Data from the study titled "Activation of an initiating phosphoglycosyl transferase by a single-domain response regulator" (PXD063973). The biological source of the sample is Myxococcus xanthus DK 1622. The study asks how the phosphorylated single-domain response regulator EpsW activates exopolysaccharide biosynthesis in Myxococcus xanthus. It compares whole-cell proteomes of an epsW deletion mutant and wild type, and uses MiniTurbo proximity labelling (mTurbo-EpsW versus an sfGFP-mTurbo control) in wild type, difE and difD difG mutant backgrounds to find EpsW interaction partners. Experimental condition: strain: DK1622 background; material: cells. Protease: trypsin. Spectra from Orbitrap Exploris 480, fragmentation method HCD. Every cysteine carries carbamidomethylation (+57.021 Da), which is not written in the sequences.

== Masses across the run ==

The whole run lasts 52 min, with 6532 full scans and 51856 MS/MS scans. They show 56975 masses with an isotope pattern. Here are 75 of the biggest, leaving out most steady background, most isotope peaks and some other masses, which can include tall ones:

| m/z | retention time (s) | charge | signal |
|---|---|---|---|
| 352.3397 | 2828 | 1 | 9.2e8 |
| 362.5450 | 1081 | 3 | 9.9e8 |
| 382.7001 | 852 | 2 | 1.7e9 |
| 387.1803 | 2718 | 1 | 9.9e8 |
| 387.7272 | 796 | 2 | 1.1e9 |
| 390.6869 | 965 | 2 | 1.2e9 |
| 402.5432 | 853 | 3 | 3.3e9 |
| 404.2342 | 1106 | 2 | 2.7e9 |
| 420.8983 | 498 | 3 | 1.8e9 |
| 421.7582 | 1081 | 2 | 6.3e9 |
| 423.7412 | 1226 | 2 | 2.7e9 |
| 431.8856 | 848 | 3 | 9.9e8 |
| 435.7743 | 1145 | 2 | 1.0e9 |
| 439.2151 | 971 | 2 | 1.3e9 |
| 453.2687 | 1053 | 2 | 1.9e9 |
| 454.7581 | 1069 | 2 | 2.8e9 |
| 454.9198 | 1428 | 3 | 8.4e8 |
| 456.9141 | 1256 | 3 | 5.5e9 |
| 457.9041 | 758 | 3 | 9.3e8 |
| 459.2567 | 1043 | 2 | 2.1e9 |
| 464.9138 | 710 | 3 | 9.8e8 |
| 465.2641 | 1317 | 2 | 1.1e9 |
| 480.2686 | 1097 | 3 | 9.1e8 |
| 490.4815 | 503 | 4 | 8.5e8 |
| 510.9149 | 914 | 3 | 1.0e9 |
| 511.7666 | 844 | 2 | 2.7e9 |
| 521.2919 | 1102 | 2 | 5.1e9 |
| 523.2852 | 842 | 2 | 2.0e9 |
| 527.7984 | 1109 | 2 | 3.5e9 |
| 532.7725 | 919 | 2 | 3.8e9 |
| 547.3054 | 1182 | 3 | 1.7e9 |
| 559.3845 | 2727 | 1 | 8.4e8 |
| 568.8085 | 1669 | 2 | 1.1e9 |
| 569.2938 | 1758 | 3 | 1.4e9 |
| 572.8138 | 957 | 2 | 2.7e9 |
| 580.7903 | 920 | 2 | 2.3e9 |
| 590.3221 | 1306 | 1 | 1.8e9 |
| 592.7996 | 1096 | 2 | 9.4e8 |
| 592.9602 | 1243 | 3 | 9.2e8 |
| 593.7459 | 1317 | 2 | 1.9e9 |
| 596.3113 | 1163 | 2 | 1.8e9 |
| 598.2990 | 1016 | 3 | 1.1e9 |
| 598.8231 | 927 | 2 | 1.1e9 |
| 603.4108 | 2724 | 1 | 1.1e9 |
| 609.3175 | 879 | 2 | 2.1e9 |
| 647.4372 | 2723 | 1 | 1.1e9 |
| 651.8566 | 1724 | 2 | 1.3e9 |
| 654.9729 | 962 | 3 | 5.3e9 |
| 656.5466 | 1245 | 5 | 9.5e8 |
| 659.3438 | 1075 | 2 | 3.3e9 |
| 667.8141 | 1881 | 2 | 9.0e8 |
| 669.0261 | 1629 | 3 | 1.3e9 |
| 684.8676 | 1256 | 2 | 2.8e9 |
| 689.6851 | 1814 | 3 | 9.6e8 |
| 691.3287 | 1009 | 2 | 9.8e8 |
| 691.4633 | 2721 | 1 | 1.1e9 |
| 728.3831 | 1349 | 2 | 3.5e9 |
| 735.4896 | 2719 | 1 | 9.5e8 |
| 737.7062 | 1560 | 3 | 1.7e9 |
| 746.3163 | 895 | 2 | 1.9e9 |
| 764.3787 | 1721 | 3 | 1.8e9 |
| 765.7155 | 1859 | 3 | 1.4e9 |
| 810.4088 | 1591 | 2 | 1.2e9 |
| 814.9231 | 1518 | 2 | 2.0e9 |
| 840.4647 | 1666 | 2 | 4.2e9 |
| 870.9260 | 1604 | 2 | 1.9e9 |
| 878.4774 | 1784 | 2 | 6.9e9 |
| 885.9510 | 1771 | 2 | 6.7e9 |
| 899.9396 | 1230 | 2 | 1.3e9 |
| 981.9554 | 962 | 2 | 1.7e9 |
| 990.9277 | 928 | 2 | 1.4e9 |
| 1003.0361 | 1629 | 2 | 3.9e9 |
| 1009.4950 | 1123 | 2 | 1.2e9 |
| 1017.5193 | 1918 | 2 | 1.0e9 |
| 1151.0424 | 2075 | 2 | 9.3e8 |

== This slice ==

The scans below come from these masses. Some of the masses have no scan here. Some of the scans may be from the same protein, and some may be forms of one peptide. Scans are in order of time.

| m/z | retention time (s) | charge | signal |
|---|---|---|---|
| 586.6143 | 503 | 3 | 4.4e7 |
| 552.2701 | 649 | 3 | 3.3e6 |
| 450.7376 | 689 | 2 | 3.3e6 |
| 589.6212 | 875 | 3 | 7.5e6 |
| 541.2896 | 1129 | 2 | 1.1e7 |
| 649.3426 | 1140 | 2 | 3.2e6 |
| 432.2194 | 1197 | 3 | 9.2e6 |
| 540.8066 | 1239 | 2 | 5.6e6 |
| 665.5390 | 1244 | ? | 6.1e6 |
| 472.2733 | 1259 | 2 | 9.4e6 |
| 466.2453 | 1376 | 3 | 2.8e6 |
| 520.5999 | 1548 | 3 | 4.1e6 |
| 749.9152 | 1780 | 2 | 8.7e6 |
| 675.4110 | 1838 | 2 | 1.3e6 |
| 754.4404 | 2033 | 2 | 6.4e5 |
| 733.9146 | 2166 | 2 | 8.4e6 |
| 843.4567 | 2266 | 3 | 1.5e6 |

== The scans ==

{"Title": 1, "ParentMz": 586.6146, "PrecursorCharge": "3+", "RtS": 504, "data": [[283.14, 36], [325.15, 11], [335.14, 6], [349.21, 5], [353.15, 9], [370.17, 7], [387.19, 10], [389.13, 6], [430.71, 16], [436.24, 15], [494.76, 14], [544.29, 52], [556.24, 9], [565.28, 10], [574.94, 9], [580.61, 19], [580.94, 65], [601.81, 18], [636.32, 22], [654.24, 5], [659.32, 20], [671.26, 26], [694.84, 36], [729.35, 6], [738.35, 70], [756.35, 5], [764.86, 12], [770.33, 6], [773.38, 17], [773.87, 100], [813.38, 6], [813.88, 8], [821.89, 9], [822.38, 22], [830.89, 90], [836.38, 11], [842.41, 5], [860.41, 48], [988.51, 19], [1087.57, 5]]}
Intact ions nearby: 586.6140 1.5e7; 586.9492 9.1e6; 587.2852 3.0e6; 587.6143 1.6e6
Best candidate: QTAEFPGGPPENFNPR
Confidence in the match: 0.50
Source protein: Uncharacterized protein (MXAN_0050, Q1DG90), if the peptide is right
Peak identities:
mz,ion
729.35,y(13)²⁺
764.86,y(14)²⁺
756.35,y(14)-NH3²⁺
283.14,b(3)-H2O
580.61,prec-H2O³⁺
580.94,prec-NH3³⁺

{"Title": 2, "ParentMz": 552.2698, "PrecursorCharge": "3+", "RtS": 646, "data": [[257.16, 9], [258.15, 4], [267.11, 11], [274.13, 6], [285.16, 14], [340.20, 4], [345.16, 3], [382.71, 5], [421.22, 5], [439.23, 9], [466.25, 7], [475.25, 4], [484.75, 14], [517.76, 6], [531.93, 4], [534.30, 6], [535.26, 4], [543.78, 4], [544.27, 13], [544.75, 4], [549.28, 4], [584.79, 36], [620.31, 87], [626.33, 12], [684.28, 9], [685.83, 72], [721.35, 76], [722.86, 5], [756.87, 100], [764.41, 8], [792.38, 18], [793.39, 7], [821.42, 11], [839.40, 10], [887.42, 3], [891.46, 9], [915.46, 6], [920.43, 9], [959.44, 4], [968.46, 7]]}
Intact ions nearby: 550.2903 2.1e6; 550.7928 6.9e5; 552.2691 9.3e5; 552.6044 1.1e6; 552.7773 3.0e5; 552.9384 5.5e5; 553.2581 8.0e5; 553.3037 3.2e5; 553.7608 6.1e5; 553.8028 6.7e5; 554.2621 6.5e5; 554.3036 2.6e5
Best candidate: AAAAMAAEGREPPQER
Confidence in the match: 0.99
Source protein: ATP-dependent helicase, DEAD/DEAH-box family (dedA, Q1D015)
Peak identities:
mz,ion
626.33,y(5)
484.75,y(8)²⁺
584.79,y(10)²⁺
620.31,y(11)²⁺
685.83,y(12)²⁺
721.35,y(13)²⁺
756.87,y(14)²⁺
792.38,y(15)²⁺
285.16,b(4)
257.16,a(4)

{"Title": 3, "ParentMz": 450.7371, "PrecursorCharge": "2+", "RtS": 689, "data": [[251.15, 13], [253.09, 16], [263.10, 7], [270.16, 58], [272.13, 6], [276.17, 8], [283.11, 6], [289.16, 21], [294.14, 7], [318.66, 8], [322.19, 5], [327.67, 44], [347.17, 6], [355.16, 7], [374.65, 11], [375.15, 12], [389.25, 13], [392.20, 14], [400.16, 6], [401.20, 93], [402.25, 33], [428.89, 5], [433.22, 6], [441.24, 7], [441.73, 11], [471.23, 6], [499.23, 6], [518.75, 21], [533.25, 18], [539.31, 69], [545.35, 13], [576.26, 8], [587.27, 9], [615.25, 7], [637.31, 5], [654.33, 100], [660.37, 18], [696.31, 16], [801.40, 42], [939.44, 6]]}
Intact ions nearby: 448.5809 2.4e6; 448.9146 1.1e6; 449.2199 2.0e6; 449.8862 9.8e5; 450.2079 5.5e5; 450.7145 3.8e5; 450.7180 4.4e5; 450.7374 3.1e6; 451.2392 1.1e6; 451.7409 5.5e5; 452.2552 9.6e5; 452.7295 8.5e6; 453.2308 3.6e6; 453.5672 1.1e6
Best candidate: VFDHINR
Confidence in the match: 0.99
Source protein: ATP-dependent helicase, DEAD/DEAH-box family (dedA, Q1D015)
Peak identities:
mz,ion
289.16,y(2)
402.25,y(3)
539.31,y(4)
270.16,y(4)²⁺
654.33,y(5)
327.67,y(5)²⁺
801.40,y(6)
401.20,y(6)²⁺
499.23,b(4)
637.31,y(5)-NH3
318.66,y(5)-H2O²⁺
392.20,y(6)-H2O²⁺
441.73,prec-H2O²⁺
251.15,internal HI
253.09,internal DH
263.10,internal FD
400.16,internal FDH

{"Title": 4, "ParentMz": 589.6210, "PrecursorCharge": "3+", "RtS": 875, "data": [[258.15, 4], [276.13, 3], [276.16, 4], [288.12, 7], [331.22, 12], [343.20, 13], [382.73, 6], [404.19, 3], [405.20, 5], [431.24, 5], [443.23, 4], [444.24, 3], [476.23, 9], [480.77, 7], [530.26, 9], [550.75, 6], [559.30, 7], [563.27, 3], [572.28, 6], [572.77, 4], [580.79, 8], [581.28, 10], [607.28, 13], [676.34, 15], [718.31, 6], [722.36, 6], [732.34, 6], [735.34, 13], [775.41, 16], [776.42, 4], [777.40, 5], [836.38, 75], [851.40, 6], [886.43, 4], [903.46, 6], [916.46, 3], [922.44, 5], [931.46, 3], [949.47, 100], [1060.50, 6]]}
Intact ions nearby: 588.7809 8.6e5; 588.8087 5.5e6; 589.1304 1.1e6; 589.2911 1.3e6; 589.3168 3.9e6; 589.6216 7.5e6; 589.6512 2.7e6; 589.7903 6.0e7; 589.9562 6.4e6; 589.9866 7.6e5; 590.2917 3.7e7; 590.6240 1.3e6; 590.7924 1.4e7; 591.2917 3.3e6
Best candidate: LKSGDACIAEYQQAGR
Confidence in the match: 0.90
Source protein: Bifunctional ligase/repressor BirA (birA, P06709, Escherichia coli), a common contaminant
Peak identities:
mz,ion
431.24,y(4)
559.30,y(5)
722.36,y(6)
851.40,y(7)
922.44,y(8)
732.34,b(7)
916.46,b(9)

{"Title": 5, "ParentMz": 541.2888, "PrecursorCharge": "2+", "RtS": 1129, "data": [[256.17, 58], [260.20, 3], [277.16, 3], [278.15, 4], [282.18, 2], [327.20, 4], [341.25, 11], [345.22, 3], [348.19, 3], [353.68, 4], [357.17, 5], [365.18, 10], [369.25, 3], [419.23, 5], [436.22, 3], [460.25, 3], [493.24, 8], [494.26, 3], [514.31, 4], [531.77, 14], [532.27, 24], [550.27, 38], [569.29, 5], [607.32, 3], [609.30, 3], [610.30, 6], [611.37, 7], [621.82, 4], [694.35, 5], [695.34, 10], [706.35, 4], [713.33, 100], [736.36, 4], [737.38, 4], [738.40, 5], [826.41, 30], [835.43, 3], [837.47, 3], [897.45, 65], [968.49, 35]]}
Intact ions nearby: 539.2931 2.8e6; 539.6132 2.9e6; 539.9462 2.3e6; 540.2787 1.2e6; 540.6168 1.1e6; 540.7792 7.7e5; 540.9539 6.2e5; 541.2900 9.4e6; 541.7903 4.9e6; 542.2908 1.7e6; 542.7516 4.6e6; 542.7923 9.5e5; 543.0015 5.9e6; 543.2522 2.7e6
Best candidate: IAAIYGGASMK
Confidence in the match: 0.99
Source protein: ATP-dependent helicase, DEAD/DEAH-box family (dedA, Q1D015)
Peak identities:
mz,ion
278.15,y(2)
365.18,y(3)
436.22,y(4)
493.24,y(5)
550.27,y(6)
713.33,y(7)
357.17,y(7)²⁺
826.41,y(8)
897.45,y(9)
968.49,y(10)
256.17,b(3)
369.25,b(4)
341.25,a(4)
277.16,internal IY
348.19,internal AIY
419.23,internal AAIY

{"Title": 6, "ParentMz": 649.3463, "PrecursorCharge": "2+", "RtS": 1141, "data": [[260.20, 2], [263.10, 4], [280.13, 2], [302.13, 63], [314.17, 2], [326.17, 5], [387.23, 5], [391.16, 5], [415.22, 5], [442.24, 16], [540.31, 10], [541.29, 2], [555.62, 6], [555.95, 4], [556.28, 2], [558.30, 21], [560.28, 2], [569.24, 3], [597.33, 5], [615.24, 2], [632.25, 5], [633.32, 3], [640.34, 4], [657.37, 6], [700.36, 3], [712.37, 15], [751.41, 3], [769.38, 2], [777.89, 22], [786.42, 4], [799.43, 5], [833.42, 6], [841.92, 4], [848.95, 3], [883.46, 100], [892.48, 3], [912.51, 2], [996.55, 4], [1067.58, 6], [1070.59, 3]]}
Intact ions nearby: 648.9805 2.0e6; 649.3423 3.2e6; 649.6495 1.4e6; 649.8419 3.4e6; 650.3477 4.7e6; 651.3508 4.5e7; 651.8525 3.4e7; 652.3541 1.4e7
Best candidate: TEALPEVPGQTR
Confidence in the match: 0.90
Source protein: ATP-dependent helicase, DEAD/DEAH-box family (dedA, Q1D015)
Peak identities:
mz,ion
558.30,y(5)
657.37,y(6)
786.42,y(7)
883.46,y(8)
442.24,y(8)²⁺
996.55,y(9)
1067.58,y(10)
302.13,b(3)
415.22,b(4)
769.38,y(7)-NH3
387.23,a(4)
640.34,prec-H2O²⁺
314.17,internal EAL
326.17,internal PEV

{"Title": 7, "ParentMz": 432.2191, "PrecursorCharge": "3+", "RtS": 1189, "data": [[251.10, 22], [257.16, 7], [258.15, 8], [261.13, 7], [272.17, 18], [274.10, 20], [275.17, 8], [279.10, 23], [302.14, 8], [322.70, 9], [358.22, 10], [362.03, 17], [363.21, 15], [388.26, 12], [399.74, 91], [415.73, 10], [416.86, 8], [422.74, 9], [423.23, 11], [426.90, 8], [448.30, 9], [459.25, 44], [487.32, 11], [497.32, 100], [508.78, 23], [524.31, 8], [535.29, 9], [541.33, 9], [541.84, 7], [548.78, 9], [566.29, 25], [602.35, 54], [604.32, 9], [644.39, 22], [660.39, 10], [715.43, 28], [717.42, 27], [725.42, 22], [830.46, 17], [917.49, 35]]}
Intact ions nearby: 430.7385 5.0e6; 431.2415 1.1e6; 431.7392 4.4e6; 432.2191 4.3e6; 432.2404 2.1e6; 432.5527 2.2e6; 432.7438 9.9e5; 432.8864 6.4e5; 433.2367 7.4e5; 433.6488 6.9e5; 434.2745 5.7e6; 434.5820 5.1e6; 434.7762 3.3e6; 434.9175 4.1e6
Best candidate: YDVSDAFPKPR
Confidence in the match: 0.99
Source protein: ATP-dependent helicase, DEAD/DEAH-box family (dedA, Q1D015)
Peak identities:
mz,ion
272.17,y(2)
497.32,y(4)
644.39,y(5)
322.70,y(5)²⁺
715.43,y(6)
358.22,y(6)²⁺
830.46,y(7)
415.73,y(7)²⁺
917.49,y(8)
459.25,y(8)²⁺
508.78,y(9)²⁺
566.29,y(10)²⁺
279.10,b(2)
251.10,a(2)
274.10,internal SDA
302.14,internal DVS

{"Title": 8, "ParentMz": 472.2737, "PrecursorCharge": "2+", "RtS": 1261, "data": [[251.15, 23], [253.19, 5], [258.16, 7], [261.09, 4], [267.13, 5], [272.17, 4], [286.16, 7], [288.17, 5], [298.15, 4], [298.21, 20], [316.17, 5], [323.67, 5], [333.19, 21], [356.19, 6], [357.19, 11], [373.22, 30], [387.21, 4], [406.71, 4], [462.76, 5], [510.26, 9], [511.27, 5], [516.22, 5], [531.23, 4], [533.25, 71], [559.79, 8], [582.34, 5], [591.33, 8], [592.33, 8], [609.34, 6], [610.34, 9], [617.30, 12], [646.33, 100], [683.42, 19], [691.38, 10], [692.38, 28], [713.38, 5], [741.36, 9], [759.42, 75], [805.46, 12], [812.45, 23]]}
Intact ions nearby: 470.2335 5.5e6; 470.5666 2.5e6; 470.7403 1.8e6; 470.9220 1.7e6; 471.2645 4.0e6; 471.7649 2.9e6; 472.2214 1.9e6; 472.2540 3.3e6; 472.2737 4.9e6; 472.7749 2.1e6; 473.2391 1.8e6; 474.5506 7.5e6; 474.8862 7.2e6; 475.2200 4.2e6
Best candidate: ALILCPTR
Confidence in the match: 0.99
Source protein: ATP-dependent helicase, DEAD/DEAH-box family (dedA, Q1D015)
Peak identities:
mz,ion
373.22,y(3)
533.25,y(4)
267.13,y(4)²⁺
646.33,y(5)
323.67,y(5)²⁺
759.42,y(6)
298.21,b(3)
356.19,y(3)-NH3
516.22,y(4)-NH3
387.21,internal ILC

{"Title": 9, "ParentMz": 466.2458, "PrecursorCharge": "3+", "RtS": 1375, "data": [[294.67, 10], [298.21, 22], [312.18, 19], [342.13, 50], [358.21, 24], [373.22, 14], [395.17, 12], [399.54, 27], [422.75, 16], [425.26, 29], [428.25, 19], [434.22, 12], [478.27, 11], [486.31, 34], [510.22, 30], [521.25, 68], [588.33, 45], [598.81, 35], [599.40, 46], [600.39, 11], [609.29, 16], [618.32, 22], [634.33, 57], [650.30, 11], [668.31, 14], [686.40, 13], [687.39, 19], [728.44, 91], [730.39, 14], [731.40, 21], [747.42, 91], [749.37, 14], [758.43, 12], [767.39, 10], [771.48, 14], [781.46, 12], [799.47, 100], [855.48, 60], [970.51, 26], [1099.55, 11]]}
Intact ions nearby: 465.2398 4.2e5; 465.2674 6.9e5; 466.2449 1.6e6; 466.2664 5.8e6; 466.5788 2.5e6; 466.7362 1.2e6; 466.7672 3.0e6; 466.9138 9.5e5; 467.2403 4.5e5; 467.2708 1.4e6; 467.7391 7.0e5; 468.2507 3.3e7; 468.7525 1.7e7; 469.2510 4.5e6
Best candidate: SLPEDPAVYLHR
Confidence in the match: 0.99
Source protein: ATP-dependent helicase, DEAD/DEAH-box family (dedA, Q1D015)
Peak identities:
mz,ion
312.18,y(2)
425.26,y(3)
588.33,y(4)
294.67,y(4)²⁺
687.39,y(5)
758.43,y(6)
855.48,y(7)
428.25,y(7)²⁺
970.51,y(8)
1099.55,y(9)
598.81,y(10)²⁺
399.54,y(10)³⁺
342.13,internal PED
510.22,internal PEDPA
609.29,internal PEDPAV

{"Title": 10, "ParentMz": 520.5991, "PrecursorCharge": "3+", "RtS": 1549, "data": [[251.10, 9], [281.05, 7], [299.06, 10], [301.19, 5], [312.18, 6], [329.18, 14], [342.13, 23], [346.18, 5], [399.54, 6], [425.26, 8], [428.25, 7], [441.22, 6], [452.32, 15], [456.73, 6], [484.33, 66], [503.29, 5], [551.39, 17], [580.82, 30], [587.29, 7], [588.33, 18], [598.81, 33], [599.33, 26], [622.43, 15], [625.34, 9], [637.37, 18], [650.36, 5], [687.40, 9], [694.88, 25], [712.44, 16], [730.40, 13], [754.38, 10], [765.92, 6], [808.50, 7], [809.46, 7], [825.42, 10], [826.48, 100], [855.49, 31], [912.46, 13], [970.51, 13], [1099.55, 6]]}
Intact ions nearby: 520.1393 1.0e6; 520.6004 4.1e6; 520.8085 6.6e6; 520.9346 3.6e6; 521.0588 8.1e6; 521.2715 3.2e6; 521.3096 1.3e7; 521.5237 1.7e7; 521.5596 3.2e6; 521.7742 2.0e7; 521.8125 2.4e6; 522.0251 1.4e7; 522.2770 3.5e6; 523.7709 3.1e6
Compared with scan 9, this peptide measures about 163.06 Da heavier. Shared peaks include scan 9's y(4), y(5), y(7), y(7)²⁺, y(8), y(9), y(10)²⁺ and y(10)³⁺.
Best candidate: YSLPEDPAVYLHR
Confidence in the match: 0.99
Source protein: ATP-dependent helicase, DEAD/DEAH-box family (dedA, Q1D015)
Peak identities:
mz,ion
312.18,y(2)
425.26,y(3)
588.33,y(4)
687.40,y(5)
855.49,y(7)
428.25,y(7)²⁺
970.51,y(8)
1099.55,y(9)
598.81,y(10)²⁺
399.54,y(10)³⁺
251.10,b(2)
346.18,b(3)-H2O
342.13,internal PED

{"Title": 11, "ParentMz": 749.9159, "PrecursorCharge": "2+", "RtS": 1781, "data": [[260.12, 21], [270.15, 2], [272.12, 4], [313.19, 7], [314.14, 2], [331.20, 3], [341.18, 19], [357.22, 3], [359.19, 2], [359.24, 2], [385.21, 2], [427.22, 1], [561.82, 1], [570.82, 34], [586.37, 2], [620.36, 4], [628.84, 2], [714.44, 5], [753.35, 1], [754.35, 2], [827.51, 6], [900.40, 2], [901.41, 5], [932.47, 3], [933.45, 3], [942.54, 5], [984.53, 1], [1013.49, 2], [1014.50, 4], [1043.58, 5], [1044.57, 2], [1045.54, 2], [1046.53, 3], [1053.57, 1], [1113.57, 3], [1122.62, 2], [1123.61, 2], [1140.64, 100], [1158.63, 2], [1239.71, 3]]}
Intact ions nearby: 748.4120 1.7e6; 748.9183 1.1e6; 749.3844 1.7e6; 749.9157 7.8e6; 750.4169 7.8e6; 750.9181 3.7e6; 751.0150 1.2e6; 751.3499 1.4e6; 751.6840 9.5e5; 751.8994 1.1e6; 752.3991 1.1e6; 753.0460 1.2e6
Best candidate: SATVPTDIQNLIAR
Confidence in the match: 0.99
Source protein: ATP-dependent helicase, DEAD/DEAH-box family (dedA, Q1D015)
Peak identities:
mz,ion
359.24,y(3)
586.37,y(5)
827.51,y(7)
942.54,y(8)
1043.58,y(9)
1140.64,y(10)
570.82,y(10)²⁺
1239.71,y(11)
620.36,y(11)²⁺
260.12,b(3)
359.19,b(4)
1122.62,y(10)-H2O
1123.61,y(10)-NH3
561.82,y(10)-H2O²⁺
341.18,b(4)-H2O
331.20,a(4)
314.14,internal PTD
427.22,internal PTDI

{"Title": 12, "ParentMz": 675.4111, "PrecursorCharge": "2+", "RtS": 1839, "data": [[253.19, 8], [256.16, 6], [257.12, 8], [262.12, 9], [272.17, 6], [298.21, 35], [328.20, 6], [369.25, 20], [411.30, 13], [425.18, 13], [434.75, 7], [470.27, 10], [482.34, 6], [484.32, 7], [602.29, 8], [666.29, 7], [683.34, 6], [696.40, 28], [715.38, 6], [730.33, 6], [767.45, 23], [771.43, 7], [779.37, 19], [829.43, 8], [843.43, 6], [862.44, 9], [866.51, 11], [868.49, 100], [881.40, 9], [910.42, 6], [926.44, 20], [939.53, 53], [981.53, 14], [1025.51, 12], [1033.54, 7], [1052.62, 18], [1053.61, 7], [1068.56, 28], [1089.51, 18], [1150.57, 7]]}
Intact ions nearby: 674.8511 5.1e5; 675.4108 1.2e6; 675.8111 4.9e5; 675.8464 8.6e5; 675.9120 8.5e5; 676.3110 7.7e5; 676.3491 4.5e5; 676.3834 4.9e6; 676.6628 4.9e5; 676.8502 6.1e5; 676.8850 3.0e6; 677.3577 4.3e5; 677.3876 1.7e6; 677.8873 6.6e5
Best candidate: ALLIAPSPELVAR
Confidence in the match: 0.90
Source protein: PNPLA domain-containing protein (MXAN_3565, Q1D6G8)
Peak identities:
mz,ion
868.49,y(8)
434.75,y(8)²⁺
939.53,y(9)
470.27,y(9)²⁺
1052.62,y(10)
298.21,b(3)
411.30,b(4)
482.34,b(5)
328.20,y(3)-NH3
Further peaks fit a co-eluting peptide: LGISDVAPDLVPR/2 at m/z 676.38, with y(2) 272.17, y(4) 484.32, y(6) 696.40, y(7) 767.45, y(8) 866.51, b(10) 981.53, y(10) 1068.56

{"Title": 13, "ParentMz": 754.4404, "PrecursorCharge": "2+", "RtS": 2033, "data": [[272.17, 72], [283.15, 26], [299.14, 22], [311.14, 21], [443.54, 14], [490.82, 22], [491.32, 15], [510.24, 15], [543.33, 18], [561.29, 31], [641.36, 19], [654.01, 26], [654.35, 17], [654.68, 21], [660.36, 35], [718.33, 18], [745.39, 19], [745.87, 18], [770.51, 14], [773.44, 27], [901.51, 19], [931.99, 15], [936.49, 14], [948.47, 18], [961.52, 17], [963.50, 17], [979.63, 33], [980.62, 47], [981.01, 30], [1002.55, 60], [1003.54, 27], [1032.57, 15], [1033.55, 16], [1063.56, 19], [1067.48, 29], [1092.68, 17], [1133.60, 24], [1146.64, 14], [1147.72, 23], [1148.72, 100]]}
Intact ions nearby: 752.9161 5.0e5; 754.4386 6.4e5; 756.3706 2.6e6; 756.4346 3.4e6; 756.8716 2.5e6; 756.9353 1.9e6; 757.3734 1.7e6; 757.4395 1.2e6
Best candidate: unknown

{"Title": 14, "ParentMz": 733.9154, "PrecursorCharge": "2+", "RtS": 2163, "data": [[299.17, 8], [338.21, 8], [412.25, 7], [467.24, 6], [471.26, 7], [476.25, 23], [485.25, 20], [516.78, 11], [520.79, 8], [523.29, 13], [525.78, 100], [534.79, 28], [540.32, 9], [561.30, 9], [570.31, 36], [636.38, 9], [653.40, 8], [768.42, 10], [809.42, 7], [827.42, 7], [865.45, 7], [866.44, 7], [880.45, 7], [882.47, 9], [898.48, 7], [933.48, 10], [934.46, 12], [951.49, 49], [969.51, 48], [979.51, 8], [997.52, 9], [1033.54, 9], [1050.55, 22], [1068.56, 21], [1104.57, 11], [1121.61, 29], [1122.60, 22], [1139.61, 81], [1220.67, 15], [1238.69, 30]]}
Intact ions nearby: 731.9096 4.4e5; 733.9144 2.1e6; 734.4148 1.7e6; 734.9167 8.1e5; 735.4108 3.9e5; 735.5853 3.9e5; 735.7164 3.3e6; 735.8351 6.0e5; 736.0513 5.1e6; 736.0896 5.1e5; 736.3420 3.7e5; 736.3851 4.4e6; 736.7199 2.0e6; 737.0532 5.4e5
Best candidate: QILGQLDGGSVAVLP
Confidence in the match: 0.99
Source protein: Bifunctional ligase/repressor BirA (birA, P06709, Escherichia coli), a common contaminant
Peak identities:
mz,ion
412.25,b(4)
540.32,b(5)
653.40,b(6)
768.42,b(7)
882.47,b(9)
969.51,b(10)
1068.56,b(11)
1139.61,b(12)
1238.69,b(13)
338.21,b(3)-NH3
523.29,b(5)-NH3
636.38,b(6)-NH3
865.45,b(9)-NH3
951.49,b(10)-H2O
1050.55,b(11)-H2O
1121.61,b(12)-H2O
1122.60,b(12)-NH3
1220.67,b(13)-H2O
299.17,internal LGQ

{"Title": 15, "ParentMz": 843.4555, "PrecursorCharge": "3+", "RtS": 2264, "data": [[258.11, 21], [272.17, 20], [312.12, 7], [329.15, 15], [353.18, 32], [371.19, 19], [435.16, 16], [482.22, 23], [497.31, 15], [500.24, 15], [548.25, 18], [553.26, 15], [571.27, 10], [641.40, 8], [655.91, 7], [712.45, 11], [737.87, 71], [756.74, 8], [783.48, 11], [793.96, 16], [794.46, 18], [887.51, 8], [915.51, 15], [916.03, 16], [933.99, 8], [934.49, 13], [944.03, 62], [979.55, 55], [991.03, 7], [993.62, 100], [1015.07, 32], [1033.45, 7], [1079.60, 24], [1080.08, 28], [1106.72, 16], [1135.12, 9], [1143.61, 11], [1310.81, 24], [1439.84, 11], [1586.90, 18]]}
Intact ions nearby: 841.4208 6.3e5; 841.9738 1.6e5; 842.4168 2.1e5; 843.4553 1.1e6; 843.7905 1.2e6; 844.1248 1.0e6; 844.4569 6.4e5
Best candidate: EIQEAAGGSVFEGFLPLAAQLKPR
Confidence in the match: 0.99
Source protein: ATP-dependent helicase, DEAD/DEAH-box family (dedA, Q1D015)
Peak identities:
mz,ion
272.17,y(2)
641.40,y(5)
712.45,y(6)
783.48,y(7)
993.62,y(9)
497.31,y(9)²⁺
1106.72,y(10)
1310.81,y(12)
655.91,y(12)²⁺
1439.84,y(13)
1586.90,y(14)
793.96,y(14)²⁺
915.51,y(17)²⁺
944.03,y(18)²⁺
979.55,y(19)²⁺
1015.07,y(20)²⁺
1079.60,y(21)²⁺
1143.61,y(22)²⁺
371.19,b(3)
500.24,b(4)
571.27,b(5)
1135.12,y(22)-NH3²⁺
353.18,b(3)-H2O
482.22,b(4)-H2O
553.26,b(5)-H2O
258.11,internal QE
329.15,internal QEA
794.46,y(14)²⁺ isotope

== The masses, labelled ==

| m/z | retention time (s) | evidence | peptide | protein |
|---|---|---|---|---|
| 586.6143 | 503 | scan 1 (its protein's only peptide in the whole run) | QTAEFPGGPPENFNPR (uncertain) | Uncharacterized protein (Q1DG90), if the peptide is right (rests on one peptide) |
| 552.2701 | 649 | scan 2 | AAAAMAAEGREPPQER | dedA |
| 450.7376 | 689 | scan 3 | VFDHINR | dedA |
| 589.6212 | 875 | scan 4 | LKSGDACIAEYQQAGR | birA of Escherichia coli, a contaminant |
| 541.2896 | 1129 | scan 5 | IAAIYGGASMK | dedA |
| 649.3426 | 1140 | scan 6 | TEALPEVPGQTR | dedA |
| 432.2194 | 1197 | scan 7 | YDVSDAFPKPR | dedA |
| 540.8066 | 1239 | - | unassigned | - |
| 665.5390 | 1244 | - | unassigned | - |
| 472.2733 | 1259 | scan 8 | ALILCPTR | dedA |
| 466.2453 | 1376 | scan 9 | SLPEDPAVYLHR | dedA |
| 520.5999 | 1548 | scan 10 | YSLPEDPAVYLHR | dedA |
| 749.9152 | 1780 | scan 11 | SATVPTDIQNLIAR | dedA |
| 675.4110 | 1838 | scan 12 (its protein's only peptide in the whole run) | ALLIAPSPELVAR | PNPLA domain-containing protein (Q1D6G8) (rests on one peptide) |
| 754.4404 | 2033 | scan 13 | unassigned | - |
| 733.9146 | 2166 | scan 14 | QILGQLDGGSVAVLP | birA of Escherichia coli, a contaminant |
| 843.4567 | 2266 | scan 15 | EIQEAAGGSVFEGFLPLAAQLKPR | dedA |

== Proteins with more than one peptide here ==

- Scans 2, 3, 5, 6, 7, 8, 9, 10, 11 and 15: 10 peptides of ATP-dependent helicase, DEAD/DEAH-box family (dedA, Q1D015). These scans cover residues 100-107, 128-138, 158-164, 209-222, 247-257, 343-355, 413-436, 459-474 and 724-735 of its 808 residues.
- Scans 4 and 14: 2 peptides of Bifunctional ligase/repressor BirA (birA, P06709, Escherichia coli), a common contaminant. These scans cover residues 71-85 and 101-116 of its 321 residues.